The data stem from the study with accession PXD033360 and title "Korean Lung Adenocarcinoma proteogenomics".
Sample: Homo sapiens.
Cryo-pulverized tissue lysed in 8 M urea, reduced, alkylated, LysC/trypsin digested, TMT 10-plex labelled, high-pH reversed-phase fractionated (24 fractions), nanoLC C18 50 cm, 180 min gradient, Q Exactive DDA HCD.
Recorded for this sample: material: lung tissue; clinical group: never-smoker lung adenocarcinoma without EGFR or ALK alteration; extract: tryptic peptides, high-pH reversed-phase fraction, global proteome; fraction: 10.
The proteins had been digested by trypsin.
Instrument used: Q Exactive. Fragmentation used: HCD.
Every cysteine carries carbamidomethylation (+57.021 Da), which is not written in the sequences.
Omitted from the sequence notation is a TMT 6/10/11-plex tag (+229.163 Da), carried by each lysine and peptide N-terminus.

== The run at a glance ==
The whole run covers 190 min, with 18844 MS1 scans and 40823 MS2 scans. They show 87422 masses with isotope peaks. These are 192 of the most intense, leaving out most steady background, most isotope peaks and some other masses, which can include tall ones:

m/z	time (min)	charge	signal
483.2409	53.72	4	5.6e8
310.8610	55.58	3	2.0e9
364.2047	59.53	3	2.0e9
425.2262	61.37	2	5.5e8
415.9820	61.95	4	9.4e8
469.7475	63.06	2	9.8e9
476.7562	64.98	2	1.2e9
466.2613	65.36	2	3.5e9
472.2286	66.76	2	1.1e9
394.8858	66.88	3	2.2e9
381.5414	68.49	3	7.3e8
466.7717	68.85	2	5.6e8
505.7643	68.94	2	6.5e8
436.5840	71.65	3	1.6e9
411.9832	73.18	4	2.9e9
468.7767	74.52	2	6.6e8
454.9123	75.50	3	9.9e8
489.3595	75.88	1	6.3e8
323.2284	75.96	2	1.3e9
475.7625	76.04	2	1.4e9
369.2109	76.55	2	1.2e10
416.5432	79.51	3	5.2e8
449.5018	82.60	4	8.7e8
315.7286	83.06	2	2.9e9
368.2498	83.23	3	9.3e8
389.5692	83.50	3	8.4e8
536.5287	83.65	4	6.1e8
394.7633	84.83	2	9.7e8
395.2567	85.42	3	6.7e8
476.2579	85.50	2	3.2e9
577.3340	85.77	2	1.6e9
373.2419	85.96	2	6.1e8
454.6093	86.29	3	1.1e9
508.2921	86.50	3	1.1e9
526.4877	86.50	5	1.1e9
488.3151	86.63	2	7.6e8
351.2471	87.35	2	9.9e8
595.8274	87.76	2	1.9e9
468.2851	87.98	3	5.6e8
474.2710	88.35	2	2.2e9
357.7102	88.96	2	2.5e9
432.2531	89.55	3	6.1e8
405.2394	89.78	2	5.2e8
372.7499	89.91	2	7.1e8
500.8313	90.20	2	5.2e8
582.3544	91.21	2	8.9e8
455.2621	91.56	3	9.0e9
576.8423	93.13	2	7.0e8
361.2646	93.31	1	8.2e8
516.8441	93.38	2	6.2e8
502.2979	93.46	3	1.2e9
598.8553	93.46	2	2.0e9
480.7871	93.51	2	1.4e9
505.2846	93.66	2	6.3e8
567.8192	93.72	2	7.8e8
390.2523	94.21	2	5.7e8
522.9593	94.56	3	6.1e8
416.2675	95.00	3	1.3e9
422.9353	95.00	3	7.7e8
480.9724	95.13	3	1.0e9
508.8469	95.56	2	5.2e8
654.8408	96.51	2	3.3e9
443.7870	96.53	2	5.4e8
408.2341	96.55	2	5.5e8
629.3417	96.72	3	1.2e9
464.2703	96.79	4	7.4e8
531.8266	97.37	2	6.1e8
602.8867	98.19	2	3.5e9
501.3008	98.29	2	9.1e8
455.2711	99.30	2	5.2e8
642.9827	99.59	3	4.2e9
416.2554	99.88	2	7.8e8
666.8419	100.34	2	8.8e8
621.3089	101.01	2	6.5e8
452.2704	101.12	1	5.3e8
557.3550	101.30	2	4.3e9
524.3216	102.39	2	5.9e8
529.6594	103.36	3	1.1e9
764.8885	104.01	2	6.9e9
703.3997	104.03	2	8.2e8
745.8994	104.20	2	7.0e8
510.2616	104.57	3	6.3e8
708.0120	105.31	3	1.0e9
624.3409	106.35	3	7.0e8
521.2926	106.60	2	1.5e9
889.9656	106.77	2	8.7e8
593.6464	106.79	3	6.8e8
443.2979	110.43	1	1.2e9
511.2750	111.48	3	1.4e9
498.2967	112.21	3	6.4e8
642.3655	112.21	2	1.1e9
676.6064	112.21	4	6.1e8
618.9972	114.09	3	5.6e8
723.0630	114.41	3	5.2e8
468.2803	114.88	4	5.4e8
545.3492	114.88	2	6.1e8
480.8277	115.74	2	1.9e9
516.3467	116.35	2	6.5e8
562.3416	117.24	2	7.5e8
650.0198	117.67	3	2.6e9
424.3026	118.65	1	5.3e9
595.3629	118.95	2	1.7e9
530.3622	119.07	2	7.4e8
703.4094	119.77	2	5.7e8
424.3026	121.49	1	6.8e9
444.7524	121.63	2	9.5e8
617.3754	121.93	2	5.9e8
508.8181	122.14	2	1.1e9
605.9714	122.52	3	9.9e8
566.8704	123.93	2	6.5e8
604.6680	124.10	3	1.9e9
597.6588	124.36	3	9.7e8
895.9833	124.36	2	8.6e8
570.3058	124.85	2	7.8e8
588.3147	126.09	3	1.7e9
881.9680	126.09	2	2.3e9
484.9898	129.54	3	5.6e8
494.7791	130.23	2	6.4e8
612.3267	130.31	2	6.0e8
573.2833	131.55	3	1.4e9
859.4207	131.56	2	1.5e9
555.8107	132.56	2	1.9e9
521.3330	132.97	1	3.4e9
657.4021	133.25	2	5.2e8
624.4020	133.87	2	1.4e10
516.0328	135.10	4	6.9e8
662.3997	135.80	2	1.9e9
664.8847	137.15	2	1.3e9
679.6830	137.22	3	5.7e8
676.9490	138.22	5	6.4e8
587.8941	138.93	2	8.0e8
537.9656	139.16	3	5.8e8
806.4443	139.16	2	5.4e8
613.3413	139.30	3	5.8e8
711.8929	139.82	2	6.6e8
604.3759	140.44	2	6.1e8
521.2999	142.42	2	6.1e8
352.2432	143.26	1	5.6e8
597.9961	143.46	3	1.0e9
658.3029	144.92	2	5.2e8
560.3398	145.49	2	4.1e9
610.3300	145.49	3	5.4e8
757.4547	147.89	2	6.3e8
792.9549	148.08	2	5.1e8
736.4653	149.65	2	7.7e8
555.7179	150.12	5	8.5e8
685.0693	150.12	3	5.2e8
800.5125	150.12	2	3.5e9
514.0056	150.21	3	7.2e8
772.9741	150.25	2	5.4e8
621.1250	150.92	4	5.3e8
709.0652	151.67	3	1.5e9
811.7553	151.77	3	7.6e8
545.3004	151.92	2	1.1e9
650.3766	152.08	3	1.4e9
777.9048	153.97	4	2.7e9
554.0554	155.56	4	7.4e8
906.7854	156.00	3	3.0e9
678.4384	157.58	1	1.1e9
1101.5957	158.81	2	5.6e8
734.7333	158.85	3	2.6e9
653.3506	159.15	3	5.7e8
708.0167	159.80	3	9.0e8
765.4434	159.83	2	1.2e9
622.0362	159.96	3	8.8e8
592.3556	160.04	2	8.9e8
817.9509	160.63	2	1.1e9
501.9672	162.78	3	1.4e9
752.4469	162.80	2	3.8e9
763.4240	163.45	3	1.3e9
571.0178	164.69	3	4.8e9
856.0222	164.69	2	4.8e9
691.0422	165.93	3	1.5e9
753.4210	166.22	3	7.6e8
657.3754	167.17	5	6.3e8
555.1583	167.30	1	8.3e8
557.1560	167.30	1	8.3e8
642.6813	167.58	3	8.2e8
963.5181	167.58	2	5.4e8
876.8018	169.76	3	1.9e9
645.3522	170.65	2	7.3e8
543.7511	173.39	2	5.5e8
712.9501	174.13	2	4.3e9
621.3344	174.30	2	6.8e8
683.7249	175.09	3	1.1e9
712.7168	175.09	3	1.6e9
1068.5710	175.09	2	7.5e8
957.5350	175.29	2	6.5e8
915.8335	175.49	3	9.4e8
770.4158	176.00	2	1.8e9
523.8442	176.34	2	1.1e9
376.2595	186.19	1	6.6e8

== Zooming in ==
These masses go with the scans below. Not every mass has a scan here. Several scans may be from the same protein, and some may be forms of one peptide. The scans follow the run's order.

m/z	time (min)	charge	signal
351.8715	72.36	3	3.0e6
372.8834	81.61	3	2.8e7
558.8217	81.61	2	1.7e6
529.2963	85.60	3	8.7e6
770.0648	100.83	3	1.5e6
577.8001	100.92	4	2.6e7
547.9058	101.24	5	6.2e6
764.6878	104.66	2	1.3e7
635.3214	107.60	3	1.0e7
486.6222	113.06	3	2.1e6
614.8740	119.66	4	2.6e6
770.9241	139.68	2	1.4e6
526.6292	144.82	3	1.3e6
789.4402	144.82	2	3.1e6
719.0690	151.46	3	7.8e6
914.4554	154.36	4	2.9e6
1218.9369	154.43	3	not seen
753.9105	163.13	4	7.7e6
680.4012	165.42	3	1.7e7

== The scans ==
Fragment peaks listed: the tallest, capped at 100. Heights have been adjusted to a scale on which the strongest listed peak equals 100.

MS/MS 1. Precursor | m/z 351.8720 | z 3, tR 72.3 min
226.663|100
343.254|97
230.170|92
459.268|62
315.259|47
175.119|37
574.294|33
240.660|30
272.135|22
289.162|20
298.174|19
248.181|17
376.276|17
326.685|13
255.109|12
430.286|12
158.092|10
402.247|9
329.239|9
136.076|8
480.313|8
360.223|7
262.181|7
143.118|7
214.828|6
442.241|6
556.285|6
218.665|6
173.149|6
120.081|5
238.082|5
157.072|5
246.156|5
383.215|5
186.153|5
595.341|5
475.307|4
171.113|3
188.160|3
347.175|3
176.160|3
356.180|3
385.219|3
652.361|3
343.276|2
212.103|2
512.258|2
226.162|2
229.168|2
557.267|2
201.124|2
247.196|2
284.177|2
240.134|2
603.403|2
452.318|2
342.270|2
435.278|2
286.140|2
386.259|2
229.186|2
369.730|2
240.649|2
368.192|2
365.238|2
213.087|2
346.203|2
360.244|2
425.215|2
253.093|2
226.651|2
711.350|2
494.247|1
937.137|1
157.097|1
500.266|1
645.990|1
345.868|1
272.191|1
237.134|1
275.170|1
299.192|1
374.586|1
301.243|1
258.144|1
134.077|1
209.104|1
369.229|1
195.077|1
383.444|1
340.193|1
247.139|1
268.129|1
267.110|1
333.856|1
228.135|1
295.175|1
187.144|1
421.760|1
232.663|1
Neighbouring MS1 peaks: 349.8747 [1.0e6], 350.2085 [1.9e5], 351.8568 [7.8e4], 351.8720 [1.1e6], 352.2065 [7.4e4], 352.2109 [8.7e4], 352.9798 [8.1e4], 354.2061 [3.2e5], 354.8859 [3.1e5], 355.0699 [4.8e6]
Peptide: LHN[Deamidated]GINR
Probability: 99%
Source protein: Ral GTPase-activating protein subunit beta (RALGAPB, Q86X10)
Peaks accounted for:
mz,ion
143.118,int. GI-CO
158.092,y1-NH3
171.113,int. GI
175.119,y1
228.135,int. IN
230.170,intact tag
240.660,b2 2+
253.093,int. HN[Deamidated]
272.135,y2-NH3
286.140,int. N[Deamidated]GI
289.162,y2
298.174,b3 2+
315.259,a1
326.685,b4 2+
343.254,b1
345.868,parent-H2O 3+
346.203,parent-H2O 3+ isotope
356.180,y6 2+
385.219,y3-NH3
402.247,y3
442.241,y4-NH3
452.318,a2
459.268,y4
480.313,b2
557.267,y5-NH3
574.294,y5
595.341,b3
652.361,b4
711.350,y6

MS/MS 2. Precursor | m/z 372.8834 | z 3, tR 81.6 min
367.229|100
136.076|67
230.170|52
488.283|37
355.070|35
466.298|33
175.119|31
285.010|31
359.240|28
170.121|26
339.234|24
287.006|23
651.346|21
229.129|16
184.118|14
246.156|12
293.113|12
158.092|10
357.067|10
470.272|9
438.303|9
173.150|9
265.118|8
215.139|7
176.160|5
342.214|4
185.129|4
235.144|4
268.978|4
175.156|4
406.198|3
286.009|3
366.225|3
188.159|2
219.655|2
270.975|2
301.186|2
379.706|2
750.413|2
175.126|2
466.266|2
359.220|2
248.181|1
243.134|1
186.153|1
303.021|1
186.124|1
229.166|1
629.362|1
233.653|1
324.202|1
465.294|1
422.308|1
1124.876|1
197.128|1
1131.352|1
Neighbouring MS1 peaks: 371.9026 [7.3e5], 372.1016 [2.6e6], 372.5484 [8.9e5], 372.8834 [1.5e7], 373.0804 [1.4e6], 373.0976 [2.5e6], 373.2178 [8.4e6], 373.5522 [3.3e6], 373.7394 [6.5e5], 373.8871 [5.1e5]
Peptide: HVYEIAR
Probability: 99%
Source protein: Large ribosomal subunit protein uL11m (MRPL11, Q9Y3B7)
Peaks accounted for:
mz,ion
136.076,imm(Y)
158.092,y1-NH3
175.119,y1
184.118,b1 2+
185.129,int. IA
215.139,int. EI-CO
229.129,y2-NH3
230.170,intact tag
233.653,b2 2+
243.134,int. EI
246.156,y2
265.118,int. YE-CO
293.113,int. YE
339.234,a1
342.214,y3-NH3
359.240,y3
367.229,b1
379.706,b4 2+
406.198,int. YEI
438.303,a2
466.298,b2
470.272,y4-H2O
488.283,y4
629.362,b3
651.346,y5
750.413,y6

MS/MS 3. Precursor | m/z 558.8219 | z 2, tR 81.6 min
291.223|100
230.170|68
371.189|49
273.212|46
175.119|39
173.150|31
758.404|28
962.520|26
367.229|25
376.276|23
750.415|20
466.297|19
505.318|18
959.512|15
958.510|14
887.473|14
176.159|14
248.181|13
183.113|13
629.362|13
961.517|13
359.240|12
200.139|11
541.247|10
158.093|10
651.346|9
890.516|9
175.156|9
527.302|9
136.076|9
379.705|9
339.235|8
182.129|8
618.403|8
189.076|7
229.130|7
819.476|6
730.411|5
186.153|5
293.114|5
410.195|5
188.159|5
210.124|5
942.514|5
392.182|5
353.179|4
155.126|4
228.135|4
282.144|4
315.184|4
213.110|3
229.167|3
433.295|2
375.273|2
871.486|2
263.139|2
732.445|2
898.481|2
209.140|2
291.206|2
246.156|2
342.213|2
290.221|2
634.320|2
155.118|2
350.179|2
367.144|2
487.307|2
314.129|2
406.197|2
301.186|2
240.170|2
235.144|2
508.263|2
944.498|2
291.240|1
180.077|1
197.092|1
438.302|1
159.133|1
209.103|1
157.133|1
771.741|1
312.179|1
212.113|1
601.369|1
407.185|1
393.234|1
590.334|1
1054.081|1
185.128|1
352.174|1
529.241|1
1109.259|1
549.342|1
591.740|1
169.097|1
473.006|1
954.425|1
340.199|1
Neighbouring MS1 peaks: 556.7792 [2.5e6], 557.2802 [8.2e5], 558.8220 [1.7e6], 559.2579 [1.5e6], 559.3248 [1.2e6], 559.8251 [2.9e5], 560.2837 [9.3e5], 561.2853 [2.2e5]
Same neutral mass as scan 2, in a different charge state and at about the same time. The peaks in common include scan 2's b2, b3, b4 2+, y1, y2, y3, y5 and y6.
Peptide: HVYEIAR
Probability: 99%
Source protein: Large ribosomal subunit protein uL11m (MRPL11, Q9Y3B7)
Peaks accounted for:
mz,ion
136.076,imm(Y)
158.093,y1-NH3
175.119,y1
229.130,y2-NH3
230.170,intact tag
246.156,y2
339.235,a1
342.213,y3-NH3
359.240,y3
367.229,b1
379.705,b4 2+
392.182,int. VYE
406.197,int. YEI
438.302,a2
466.297,b2
601.369,a3
629.362,b3
634.320,y5-NH3
651.346,y5
730.411,a4
750.415,y6
758.404,b4
871.486,b5

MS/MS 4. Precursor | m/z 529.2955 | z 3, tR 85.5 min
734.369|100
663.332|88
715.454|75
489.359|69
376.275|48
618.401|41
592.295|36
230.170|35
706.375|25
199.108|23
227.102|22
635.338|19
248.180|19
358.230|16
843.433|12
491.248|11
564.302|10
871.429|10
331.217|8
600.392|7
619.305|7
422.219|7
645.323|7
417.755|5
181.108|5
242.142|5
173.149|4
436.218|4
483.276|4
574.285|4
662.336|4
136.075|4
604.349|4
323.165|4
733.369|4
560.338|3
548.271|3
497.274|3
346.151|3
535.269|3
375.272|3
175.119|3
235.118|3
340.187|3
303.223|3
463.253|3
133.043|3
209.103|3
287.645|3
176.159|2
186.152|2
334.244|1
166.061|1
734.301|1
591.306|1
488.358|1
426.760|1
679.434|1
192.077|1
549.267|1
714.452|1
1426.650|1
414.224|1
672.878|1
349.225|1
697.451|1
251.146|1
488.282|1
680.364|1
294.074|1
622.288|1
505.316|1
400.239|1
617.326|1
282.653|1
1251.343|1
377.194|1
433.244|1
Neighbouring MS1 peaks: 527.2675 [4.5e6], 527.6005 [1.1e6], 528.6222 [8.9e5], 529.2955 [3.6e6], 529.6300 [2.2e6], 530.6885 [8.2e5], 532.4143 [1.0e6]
Peptide: TCTAAHPELK
Probability: 99%
Source protein: Immunoglobulin alpha-2 heavy chain (P0DOX2) (or a close relative)
Peaks accounted for:
mz,ion
133.043,imm(C(cam))
181.108,int. AH-CO
199.108,int. PE-CO
209.103,int. AH
227.102,int. PE
230.170,intact tag
235.118,int. HP
303.223,a1
331.217,b1
340.187,int. PEL
349.225,y4-H2O 2+
358.230,y4 2+
376.275,y1
377.194,int. AAHP
417.755,y5-H2O 2+
426.760,y5 2+
436.218,b6 2+
463.253,a2
489.359,y2
491.248,b2
549.267,b8 2+
564.302,a3
574.285,b3-H2O
592.295,b3
600.392,y3-H2O
618.401,y3
635.338,a4
645.323,b4-H2O
663.332,b4
706.375,a5
715.454,y4
734.369,b5
843.433,a6
871.429,b6

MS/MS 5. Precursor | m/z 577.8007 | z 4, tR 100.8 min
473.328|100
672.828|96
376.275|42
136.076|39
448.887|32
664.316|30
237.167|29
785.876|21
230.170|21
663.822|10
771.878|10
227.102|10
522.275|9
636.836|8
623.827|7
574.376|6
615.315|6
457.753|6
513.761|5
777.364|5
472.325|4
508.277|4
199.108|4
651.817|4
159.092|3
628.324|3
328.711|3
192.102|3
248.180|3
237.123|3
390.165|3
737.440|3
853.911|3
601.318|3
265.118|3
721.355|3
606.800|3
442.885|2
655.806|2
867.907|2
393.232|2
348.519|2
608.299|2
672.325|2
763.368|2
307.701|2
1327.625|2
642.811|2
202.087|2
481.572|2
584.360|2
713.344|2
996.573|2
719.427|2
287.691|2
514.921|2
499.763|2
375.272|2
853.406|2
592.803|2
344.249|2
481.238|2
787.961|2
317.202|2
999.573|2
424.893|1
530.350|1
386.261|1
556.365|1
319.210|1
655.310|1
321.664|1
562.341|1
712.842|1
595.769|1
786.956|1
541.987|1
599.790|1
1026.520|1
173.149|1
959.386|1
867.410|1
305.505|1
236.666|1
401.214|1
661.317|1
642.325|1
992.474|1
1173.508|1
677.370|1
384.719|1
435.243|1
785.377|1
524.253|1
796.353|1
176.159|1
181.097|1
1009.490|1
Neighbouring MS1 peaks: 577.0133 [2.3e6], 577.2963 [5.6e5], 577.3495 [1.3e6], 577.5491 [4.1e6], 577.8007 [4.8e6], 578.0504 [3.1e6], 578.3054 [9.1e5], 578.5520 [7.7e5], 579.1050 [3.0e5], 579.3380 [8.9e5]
Peptide: RNREEEWDPEYTPK isolated at M+1
Probability: 99%
Source protein: Thyroid hormone receptor-associated protein 3 (THRAP3, Q9Y2W1)
Peaks accounted for:
mz,ion
136.076,imm(Y)
159.092,imm(W)
181.097,int. TP-H2O
199.108,int. TP
227.102,int. PE
230.170,intact tag
237.123,int. YT-CO
237.167,y2 2+
265.118,int. YT
287.691,y3 2+
305.505,b5 3+
328.711,b3 2+
348.519,b6 3+
376.275,y1
384.719,b4-NH3 2+
390.165,int. PEY
393.232,b4 2+
448.887,b8 3+
457.753,b5 2+
473.328,y2
481.238,b9 3+
481.572,b9 3+ isotope
513.761,b6-NH3 2+
522.275,b6 2+
524.253,b10 3+
556.365,y3-H2O
574.376,y3
606.800,b7-NH3 2+
615.315,b7 2+
663.822,b8-H2O 2+
664.316,b8-NH3 2+
672.828,b8 2+
712.842,b9-NH3 2+
713.344,b9-NH3 2+ isotope
719.427,y4-H2O
721.355,b9 2+
737.440,y4
777.364,b10-NH3 2+
785.876,b10 2+
867.410,b11 2+
867.907,b11 2+ isotope
1026.520,b6-NH3
1327.625,b8-NH3

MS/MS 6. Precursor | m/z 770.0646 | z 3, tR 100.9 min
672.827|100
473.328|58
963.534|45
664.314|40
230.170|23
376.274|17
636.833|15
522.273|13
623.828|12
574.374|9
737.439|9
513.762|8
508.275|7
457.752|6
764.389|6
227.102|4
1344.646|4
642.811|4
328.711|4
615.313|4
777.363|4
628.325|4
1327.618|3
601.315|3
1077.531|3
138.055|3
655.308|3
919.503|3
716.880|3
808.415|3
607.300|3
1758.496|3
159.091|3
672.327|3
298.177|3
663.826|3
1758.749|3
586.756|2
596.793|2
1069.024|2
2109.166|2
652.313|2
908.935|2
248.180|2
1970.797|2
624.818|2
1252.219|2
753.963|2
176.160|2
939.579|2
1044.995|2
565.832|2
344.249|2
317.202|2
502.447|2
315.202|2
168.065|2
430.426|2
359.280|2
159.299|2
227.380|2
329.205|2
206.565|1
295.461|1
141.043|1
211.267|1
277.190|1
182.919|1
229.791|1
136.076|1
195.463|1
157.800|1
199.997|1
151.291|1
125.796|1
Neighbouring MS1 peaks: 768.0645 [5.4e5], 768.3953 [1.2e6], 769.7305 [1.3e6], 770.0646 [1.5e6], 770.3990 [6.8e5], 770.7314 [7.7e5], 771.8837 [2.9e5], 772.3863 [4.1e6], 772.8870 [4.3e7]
Peptide: RNREEEWDPEYTPK isolated at M+1
Probability: 99%
Source protein: Thyroid hormone receptor-associated protein 3 (THRAP3, Q9Y2W1)
Peaks accounted for:
mz,ion
136.076,imm(Y)
159.091,imm(W)
227.102,int. PE
230.170,intact tag
328.711,b3 2+
376.274,y1
457.752,b5 2+
473.328,y2
513.762,b6-NH3 2+
522.273,b6 2+
574.374,y3
615.313,b7 2+
663.826,b8-H2O 2+
664.314,b8-NH3 2+
672.827,b8 2+
737.439,y4
777.363,b10-NH3 2+
963.534,y6
1327.618,b8-NH3
1344.646,b8

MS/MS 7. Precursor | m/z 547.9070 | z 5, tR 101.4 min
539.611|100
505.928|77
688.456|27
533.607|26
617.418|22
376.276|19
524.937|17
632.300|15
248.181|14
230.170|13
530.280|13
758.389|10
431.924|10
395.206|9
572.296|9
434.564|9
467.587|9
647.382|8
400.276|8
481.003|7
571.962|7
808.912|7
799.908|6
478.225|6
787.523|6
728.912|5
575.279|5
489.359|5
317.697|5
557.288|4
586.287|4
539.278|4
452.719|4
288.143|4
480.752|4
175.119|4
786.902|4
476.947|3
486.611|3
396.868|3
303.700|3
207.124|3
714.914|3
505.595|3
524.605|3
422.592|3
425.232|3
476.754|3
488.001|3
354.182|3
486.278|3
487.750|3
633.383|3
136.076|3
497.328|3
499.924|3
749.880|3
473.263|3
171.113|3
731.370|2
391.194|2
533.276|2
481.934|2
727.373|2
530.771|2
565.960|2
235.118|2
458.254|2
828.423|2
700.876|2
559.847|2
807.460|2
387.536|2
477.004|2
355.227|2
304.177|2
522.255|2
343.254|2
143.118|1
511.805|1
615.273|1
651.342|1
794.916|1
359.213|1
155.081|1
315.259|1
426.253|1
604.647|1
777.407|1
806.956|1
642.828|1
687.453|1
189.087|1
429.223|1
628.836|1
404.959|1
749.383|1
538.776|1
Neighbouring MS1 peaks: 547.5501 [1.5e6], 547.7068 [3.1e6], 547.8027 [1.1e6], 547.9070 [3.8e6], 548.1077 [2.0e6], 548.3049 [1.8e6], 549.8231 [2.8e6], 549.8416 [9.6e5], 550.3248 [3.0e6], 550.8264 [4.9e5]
Peptide: RGGSSDDRQIVDTPPHVAAGLK isolated at M+1
Probability: 99%
Source protein: Splicing factor 45 (RBM17, Q96I25)
Peaks accounted for:
mz,ion
143.118,int. VA-CO
171.113,int. VA
207.124,int. PH-CO
230.170,intact tag
235.118,int. PH
354.182,b8 3+
376.276,y1
395.206,b6 2+
396.868,b9 3+
434.564,b10 3+
452.719,b7 2+
467.587,b11 3+
489.359,y2
505.928,b12 3+
522.255,b8-NH3 2+
530.771,b8 2+
539.611,b13 3+
559.847,y9 2+
571.962,b14 3+
572.296,b14 3+ isotope
586.287,b9-NH3 2+
617.418,y4
642.828,b10-NH3 2+
651.342,b10 2+
688.456,y5
700.876,b11 2+
749.383,b20 3+
749.880,b12-NH3 2+
758.389,b12 2+
787.523,y6
799.908,b13-H2O 2+
808.912,b13 2+

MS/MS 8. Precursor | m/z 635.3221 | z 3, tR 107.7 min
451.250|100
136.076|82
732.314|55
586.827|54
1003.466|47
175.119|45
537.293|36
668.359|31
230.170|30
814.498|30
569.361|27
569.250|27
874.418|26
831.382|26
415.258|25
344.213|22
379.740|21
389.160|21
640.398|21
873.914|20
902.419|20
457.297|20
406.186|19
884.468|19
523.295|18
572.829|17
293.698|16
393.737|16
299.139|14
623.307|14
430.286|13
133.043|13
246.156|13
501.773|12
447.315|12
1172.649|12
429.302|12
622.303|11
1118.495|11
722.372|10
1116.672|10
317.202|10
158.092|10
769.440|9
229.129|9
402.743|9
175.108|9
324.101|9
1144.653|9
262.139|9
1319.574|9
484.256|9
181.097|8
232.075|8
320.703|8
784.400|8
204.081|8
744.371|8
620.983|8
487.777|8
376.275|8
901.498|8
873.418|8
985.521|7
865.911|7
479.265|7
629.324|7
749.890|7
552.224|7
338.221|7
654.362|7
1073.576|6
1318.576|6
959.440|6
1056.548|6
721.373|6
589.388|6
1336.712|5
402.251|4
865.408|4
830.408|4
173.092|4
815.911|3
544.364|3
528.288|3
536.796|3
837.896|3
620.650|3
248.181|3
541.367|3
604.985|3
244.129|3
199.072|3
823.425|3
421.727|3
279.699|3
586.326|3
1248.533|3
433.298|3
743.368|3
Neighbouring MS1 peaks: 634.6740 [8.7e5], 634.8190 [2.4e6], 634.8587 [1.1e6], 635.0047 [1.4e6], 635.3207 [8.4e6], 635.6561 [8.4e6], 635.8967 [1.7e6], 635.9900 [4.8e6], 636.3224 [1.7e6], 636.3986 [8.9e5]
Peptide: SLRAEDTAVYYCAR
Probability: 99%
Source protein: Immunoglobulin alpha-2 heavy chain (P0DOX2) (or a close relative)
Peaks accounted for:
mz,ion
133.043,imm(C(cam))
136.076,imm(Y)
158.092,y1-NH3
173.092,int. TA
175.119,y1
204.081,int. CA-CO
229.129,y2-NH3
230.170,intact tag
232.075,int. CA
246.156,y2
293.698,b3 2+
317.202,b1
320.703,b4-NH3 2+
324.101,int. YC
389.160,y3-NH3
393.737,b5 2+
406.186,y3
430.286,b2
451.250,b6 2+
501.773,b7 2+
528.288,b8-H2O 2+
537.293,b8 2+
552.224,y4-NH3
569.250,y4
569.361,b3-NH3
586.827,b9 2+
629.324,parent-H2O 3+
640.398,b4-NH3
668.359,b10 2+
732.314,y5
749.890,b11 2+
769.440,b5-NH3
831.382,y6
884.468,b6-NH3
901.498,b6
902.419,y7
985.521,b7-NH3
1003.466,y8
1056.548,b8-NH3
1073.576,b8
1118.495,y9
1144.653,a9
1172.649,b9
1318.576,y11
1319.574,y11 isotope

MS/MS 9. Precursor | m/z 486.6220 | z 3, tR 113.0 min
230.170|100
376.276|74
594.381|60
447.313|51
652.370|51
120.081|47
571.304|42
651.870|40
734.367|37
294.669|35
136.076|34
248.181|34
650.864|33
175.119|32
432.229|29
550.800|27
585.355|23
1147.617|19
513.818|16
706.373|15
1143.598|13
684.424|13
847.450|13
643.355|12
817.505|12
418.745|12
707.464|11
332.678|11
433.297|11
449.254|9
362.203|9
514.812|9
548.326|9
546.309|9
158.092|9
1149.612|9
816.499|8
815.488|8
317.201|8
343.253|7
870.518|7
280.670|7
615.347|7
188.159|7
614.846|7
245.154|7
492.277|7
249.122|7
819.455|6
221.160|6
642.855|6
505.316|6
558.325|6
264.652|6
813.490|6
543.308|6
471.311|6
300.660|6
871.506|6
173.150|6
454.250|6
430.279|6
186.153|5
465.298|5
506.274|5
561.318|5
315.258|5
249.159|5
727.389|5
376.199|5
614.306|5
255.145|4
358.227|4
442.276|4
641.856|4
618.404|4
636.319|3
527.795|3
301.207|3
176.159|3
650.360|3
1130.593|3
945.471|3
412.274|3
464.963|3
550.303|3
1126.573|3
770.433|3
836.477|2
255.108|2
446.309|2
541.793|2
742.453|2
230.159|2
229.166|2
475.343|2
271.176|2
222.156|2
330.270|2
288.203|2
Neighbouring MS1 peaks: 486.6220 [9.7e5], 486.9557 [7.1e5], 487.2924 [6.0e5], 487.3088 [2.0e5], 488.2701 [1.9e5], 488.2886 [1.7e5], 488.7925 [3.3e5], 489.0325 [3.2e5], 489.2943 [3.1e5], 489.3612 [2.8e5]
Peptide: SDRYIFAK
Probability: 99%
Source protein: Deoxyguanosine kinase, mitochondrial (DGUOK, Q16854)
Peaks accounted for:
mz,ion
120.081,imm(F)
136.076,imm(Y)
230.170,intact tag
294.669,b3 2+
317.201,b1
376.199,b4 2+
376.276,y1
430.279,y2-NH3
432.229,b2
447.313,y2
506.274,b6 2+
513.818,y6 2+
541.793,b7 2+
571.304,b3-NH3
594.381,y3
707.464,y4
734.367,b4-NH3
847.450,b5-NH3
870.518,y5

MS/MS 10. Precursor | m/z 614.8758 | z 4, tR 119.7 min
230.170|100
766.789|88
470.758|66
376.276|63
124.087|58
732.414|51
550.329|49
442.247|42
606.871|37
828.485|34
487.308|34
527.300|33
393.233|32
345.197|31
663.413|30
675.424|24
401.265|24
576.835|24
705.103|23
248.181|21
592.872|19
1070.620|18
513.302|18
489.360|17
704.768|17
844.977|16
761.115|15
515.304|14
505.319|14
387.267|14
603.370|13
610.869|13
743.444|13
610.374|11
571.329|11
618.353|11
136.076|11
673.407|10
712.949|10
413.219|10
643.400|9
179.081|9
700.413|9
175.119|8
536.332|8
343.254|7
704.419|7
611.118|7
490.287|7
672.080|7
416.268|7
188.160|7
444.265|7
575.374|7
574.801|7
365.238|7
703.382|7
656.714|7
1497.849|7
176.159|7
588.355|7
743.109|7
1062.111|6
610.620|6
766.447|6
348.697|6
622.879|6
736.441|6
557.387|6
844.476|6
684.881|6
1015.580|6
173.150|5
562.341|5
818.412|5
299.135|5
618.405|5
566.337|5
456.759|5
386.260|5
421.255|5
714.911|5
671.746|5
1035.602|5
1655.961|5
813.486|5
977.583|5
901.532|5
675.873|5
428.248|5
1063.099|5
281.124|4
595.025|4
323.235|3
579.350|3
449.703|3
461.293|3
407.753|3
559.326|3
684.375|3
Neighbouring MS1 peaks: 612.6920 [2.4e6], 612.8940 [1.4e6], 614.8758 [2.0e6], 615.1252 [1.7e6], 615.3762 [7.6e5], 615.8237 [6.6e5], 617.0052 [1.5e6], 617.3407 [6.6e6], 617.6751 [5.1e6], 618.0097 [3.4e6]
Peptide: DVKPSNILVNSRGEIK
Probability: 99%
Source protein: Dual specificity mitogen-activated protein kinase kinase 2 (MAP2K2, P36507) (or a close relative)
Peaks accounted for:
mz,ion
230.170,intact tag
281.124,int. PSN-H2O
299.135,int. PSN
345.197,b1
376.276,y1
401.265,b3 2+
407.753,y5-NH3 2+
416.268,y5 2+
428.248,int. SNIL
444.265,b2
489.360,y2
550.329,b6 2+
566.337,y8 2+
606.871,b7 2+
610.374,parent-H2O 4+
610.620,parent-NH3 4+
610.869,parent-NH3 4+ isotope
611.118,parent-NH3 4+ 2nd isotope
618.405,y3
622.879,y9 2+
656.714,b14 3+
663.413,b8 2+
671.746,y14 3+
672.080,y14 3+ isotope
675.424,y4
704.768,y15 3+
705.103,y15 3+ isotope
712.949,b9 2+
736.441,y11 2+
813.486,b11 2+
828.485,y13 2+
901.532,y6-NH3
1015.580,y7-NH3
1655.961,y13

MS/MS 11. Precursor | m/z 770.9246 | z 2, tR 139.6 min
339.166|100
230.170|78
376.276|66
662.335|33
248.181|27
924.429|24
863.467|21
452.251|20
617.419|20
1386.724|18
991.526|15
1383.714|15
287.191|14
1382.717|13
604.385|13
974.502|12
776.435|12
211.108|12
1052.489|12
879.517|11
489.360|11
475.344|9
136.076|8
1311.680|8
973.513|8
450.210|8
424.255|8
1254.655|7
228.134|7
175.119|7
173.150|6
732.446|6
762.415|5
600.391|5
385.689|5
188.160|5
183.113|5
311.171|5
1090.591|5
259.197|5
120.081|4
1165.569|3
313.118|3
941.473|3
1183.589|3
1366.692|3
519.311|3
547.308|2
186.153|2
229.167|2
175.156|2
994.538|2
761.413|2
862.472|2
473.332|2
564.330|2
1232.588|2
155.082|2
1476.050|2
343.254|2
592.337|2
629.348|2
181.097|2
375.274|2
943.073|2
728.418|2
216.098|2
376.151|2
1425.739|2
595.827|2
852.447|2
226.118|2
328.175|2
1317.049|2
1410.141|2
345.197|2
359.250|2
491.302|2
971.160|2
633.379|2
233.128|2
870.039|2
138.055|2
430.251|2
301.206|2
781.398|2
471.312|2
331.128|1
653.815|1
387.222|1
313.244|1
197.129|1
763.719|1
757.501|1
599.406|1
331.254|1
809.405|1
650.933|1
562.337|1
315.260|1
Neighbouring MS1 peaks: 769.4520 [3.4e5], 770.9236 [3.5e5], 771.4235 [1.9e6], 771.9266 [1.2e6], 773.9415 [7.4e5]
Peptide: GPYDFDQIK
Probability: 99%
Source protein: WD repeat-containing protein 44 (WDR44, Q5JSH3)
Peaks accounted for:
mz,ion
120.081,imm(F)
136.076,imm(Y)
230.170,intact tag
259.197,a1
287.191,b1
359.250,y1-NH3
376.151,int. PYD
376.276,y1
489.360,y2
519.311,a3
547.308,b3
599.406,y3-H2O
600.391,y3-NH3
617.419,y3
662.335,b4
732.446,y4
762.415,parent-NH3 2+
809.405,b5
879.517,y5
924.429,b6
994.538,y6
1052.489,b7
1165.569,b8
1254.655,y8

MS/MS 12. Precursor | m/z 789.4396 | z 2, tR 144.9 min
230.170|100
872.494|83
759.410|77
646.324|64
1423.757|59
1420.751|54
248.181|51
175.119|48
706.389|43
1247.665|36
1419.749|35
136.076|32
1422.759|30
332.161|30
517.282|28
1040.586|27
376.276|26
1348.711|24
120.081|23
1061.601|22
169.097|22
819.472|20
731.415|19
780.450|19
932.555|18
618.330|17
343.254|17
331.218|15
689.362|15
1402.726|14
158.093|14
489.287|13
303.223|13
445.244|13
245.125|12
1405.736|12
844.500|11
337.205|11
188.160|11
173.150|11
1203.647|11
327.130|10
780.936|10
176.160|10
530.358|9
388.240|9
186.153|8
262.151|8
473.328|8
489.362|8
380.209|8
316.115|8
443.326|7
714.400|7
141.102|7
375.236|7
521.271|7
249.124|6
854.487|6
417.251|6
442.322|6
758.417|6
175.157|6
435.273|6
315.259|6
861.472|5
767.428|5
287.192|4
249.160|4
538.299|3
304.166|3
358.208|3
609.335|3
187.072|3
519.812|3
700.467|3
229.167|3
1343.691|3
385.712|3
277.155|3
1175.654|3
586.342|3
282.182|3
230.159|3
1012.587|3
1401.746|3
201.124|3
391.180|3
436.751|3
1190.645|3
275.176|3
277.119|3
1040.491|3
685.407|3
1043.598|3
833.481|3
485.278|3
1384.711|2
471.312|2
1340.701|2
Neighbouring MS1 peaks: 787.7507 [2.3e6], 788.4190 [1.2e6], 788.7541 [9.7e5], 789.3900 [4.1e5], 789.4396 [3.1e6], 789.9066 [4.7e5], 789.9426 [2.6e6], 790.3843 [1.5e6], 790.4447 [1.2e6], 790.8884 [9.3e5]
Peptide: TGEEILPAYLSR
Probability: 99%
Source protein: Ral GTPase-activating protein subunit beta (RALGAPB, Q86X10)
Peaks accounted for:
mz,ion
136.076,imm(Y)
141.102,int. PA-CO
158.093,y1-NH3
169.097,int. PA
175.119,y1
187.072,int. GE
201.124,int. LS
230.170,intact tag
245.125,y2-NH3
249.160,int. YL-CO
262.151,y2
277.155,int. YL
282.182,int. LPA
303.223,a1
316.115,int. GEE
331.218,b1
332.161,int. PAY
358.208,y3-NH3
375.236,y3
388.240,b2
445.244,int. LPAY
489.287,a3
517.282,b3
521.271,y4-NH3
538.299,y4
609.335,y5
618.330,a4
646.324,b4
689.362,y6-NH3
706.389,y6
731.415,a5
759.410,b5
819.472,y7
844.500,a6
854.487,b6-H2O
872.494,b6
932.555,y8
1012.587,a8
1040.586,b8
1043.598,y9-H2O
1061.601,y9
1175.654,a9
1190.645,y10
1203.647,b9
1247.665,y11

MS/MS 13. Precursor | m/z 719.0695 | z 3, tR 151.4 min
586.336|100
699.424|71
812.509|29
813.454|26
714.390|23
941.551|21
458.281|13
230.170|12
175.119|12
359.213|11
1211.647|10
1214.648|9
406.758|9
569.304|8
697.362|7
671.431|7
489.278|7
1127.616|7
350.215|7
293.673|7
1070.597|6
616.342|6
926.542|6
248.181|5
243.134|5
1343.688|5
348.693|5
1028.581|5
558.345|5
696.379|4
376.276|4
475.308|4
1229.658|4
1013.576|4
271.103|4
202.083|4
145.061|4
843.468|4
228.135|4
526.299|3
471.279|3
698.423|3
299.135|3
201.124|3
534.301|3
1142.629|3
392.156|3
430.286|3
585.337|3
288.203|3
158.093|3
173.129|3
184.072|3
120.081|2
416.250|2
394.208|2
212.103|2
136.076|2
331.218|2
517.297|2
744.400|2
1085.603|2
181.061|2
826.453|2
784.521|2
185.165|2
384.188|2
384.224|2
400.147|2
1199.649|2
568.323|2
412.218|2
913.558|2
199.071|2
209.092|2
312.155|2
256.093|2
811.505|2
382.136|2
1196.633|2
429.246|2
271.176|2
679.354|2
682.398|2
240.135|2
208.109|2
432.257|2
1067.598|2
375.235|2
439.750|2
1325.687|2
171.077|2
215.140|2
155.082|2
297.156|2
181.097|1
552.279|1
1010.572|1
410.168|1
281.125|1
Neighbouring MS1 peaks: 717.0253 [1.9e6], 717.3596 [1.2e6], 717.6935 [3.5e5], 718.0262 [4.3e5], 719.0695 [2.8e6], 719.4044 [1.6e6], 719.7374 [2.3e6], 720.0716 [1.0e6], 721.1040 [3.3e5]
Peptide: not identified

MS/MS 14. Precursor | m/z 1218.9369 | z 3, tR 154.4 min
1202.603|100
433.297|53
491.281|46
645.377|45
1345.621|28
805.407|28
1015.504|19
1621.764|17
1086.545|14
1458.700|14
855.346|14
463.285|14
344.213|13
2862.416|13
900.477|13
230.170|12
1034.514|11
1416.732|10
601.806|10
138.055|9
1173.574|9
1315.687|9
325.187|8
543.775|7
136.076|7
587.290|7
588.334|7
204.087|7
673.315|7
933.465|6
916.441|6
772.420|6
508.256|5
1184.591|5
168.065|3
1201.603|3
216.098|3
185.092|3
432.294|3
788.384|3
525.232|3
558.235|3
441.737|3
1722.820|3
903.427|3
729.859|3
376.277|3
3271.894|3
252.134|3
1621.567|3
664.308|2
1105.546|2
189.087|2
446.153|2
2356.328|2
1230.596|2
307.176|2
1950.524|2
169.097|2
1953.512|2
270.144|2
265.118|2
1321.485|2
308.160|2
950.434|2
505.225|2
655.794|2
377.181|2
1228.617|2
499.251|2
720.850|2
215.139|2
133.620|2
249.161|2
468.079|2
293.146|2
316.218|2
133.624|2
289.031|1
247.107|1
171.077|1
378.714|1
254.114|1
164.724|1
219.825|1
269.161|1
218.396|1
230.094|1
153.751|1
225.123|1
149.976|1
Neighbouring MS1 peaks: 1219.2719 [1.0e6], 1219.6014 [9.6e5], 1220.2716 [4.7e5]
Peptide: NFPPSQDASGDLYTTSSQLTLPATQCPDGK
Probability: 99%
Source protein: Immunoglobulin alpha-2 heavy chain (P0DOX2) (or a close relative)
Peaks accounted for:
mz,ion
136.076,imm(Y)
169.097,int. PA
171.077,int. TS-H2O
185.092,int. PS
189.087,int. TS
215.139,int. LT
216.098,int. SQ
230.170,intact tag
247.107,int. YT-H2O
252.134,int. PAT-H2O
265.118,int. YT
270.144,int. PAT
316.218,a1
344.213,b1
376.277,y1
433.297,y2
463.285,a2
491.281,b2
525.232,int. PPSQD
558.235,int. PATQC
588.334,b3
601.806,y9 2+
645.377,y4
772.420,b5
788.384,y5-NH3
805.407,y5
900.477,b6
916.441,y6-NH3
933.465,y6
1015.504,b7
1034.514,y7
1086.545,b8
1105.546,y8
1173.574,b9
1184.591,y9-H2O
1202.603,y9
1230.596,b10
1315.687,y10
1345.621,b11
1416.732,y11
1458.700,b12
1621.764,b13
1722.820,b14

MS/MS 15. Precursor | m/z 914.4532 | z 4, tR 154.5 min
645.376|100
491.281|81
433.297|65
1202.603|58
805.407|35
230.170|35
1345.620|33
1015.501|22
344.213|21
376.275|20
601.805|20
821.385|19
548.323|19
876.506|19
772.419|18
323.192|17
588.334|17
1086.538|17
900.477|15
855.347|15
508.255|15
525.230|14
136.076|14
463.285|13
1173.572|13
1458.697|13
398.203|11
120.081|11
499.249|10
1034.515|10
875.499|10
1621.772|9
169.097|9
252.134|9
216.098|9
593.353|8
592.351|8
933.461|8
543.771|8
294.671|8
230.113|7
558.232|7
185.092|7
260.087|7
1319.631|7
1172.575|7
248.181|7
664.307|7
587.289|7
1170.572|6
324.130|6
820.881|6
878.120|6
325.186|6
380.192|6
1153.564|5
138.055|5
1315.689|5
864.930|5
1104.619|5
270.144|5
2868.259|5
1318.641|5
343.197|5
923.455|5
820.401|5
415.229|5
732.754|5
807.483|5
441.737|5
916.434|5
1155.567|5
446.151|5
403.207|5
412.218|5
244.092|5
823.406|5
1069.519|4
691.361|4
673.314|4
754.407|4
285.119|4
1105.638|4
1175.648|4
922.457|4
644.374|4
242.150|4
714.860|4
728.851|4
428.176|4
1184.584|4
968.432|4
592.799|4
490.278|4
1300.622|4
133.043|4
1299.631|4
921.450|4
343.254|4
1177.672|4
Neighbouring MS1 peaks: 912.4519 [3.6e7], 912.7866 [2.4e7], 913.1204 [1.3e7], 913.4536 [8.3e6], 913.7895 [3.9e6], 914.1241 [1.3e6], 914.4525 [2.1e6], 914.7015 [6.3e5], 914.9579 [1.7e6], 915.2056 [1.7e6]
Same neutral mass as scan 14, at another charge and at about the same time. Shared peaks include that scan's y2, y4, y5, y6, y7, y9, y9 2+ and y10.
Peptide: NFPPSQDASGDLYTTSSQLTLPATQCPDGK
Probability: 99%
Source protein: Immunoglobulin alpha-2 heavy chain (P0DOX2) (or a close relative)
Peaks accounted for:
mz,ion
120.081,imm(F)
133.043,imm(C(cam))
136.076,imm(Y)
169.097,int. PA
185.092,int. PS
216.098,int. SQ
230.113,int. TQ
230.170,intact tag
242.150,int. QL
244.092,int. QD
252.134,int. PAT-H2O
260.087,int. SGD
270.144,int. PAT
323.192,y4 2+
325.186,int. QLT-H2O
343.197,int. QLT
344.213,b1
376.275,y1
398.203,int. PATQ
403.207,y5 2+
428.176,int. PSQD
433.297,y2
463.285,a2
491.281,b2
525.230,int. PPSQD
548.323,y3
558.232,int. PATQC
588.334,b3
592.799,y9-H2O 2+
601.805,y9 2+
645.376,y4
754.407,b5-H2O
772.419,b5
805.407,y5
900.477,b6
916.434,y6-NH3
933.461,y6
1015.501,b7
1034.515,y7
1069.519,b8-NH3
1086.538,b8
1155.567,b9-H2O
1173.572,b9
1184.584,y9-H2O
1202.603,y9
1315.689,y10
1345.620,b11
1458.697,b12
1621.772,b13

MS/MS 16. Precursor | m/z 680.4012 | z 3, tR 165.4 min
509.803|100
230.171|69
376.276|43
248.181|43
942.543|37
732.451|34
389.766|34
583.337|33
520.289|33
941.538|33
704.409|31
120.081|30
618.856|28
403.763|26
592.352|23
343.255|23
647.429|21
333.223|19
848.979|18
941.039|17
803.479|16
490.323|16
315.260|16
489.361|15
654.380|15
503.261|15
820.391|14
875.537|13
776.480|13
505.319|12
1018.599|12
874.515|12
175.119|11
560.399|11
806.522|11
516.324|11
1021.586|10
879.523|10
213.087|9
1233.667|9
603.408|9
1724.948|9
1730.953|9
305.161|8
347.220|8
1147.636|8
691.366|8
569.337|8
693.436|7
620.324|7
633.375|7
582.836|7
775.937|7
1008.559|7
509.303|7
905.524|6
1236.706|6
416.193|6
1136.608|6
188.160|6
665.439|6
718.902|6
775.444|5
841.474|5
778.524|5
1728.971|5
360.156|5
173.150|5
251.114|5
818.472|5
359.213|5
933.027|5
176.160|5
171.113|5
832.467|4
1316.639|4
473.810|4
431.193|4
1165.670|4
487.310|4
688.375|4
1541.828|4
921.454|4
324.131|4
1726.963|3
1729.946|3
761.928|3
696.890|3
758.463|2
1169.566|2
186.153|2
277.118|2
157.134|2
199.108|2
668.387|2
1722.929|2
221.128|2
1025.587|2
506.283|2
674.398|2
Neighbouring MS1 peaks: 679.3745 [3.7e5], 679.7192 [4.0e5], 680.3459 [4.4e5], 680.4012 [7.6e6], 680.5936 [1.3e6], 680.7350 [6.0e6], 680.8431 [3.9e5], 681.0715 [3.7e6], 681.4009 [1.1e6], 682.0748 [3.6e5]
Peptide: IFLEFERVESAIK
Probability: 99%
Source protein: Splicing factor 45 (RBM17, Q96I25)
Peaks accounted for:
mz,ion
120.081,imm(F)
230.171,intact tag
315.260,a1
343.255,b1
376.276,y1
489.361,y2
490.323,b2
516.324,y7 2+
560.399,y3
582.836,b7 2+
603.408,b3
647.429,y4
654.380,y9 2+
674.398,parent-H2O 3+
688.375,b9-NH3 2+
696.890,b9 2+
718.902,y10 2+
732.451,b4
758.463,y5-H2O
775.444,y11 2+
776.480,y5
832.467,b12 2+
848.979,y12 2+
875.537,y6
879.523,b5
1008.559,b6
1147.636,b7-NH3

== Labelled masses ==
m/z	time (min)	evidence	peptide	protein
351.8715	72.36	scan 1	LHN[Deamidated]GINR	RALGAPB
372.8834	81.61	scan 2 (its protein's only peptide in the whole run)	HVYEIAR	MRPL11 (rests on one peptide)
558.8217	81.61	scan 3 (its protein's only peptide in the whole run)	HVYEIAR	MRPL11 (rests on one peptide)
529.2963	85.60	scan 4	TCTAAHPELK	Immunoglobulin alpha-2 heavy chain (P0DOX2) (or a close relative)
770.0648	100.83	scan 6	RNREEEWDPEYTPK isolated at M+1	THRAP3
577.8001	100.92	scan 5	RNREEEWDPEYTPK isolated at M+1	THRAP3
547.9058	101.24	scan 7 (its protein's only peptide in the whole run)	RGGSSDDRQIVDTPPHVAAGLK isolated at M+1	RBM17 (rests on one peptide)
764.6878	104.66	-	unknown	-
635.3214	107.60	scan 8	SLRAEDTAVYYCAR	Immunoglobulin alpha-2 heavy chain (P0DOX2) (or a close relative)
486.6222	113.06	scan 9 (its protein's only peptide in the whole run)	SDRYIFAK	DGUOK (rests on one peptide)
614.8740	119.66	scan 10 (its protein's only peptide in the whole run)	DVKPSNILVNSRGEIK	MAP2K2 (or a close relative) (rests on one peptide)
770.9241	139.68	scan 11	GPYDFDQIK	WDR44
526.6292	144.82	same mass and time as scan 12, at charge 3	TGEEILPAYLSR	RALGAPB
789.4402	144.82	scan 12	TGEEILPAYLSR	RALGAPB
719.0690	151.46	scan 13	unknown	-
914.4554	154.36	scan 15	NFPPSQDASGDLYTTSSQLTLPATQCPDGK	Immunoglobulin alpha-2 heavy chain (P0DOX2) (or a close relative)
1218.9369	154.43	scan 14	NFPPSQDASGDLYTTSSQLTLPATQCPDGK	Immunoglobulin alpha-2 heavy chain (P0DOX2) (or a close relative)
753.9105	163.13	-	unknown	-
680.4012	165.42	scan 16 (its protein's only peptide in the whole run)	IFLEFERVESAIK	RBM17 (rests on one peptide)

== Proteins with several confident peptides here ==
- Scans 1 and 12: 2 peptides of Ral GTPase-activating protein subunit beta (RALGAPB, Q86X10). These scans cover residues 461-467 and 529-540 of its 1494 residues.
- Scans 4, 8, 14 and 15: 3 peptides of Immunoglobulin alpha-2 heavy chain (P0DOX2). These scans cover residues 84-97, 167-196 and 305-314 of its 455 residues. Each could also come from a close relative.
- Scans 7 and 16: 2 peptides of Splicing factor 45 (RBM17, Q96I25). These scans cover residues 59-80 and 355-367 of its 401 residues.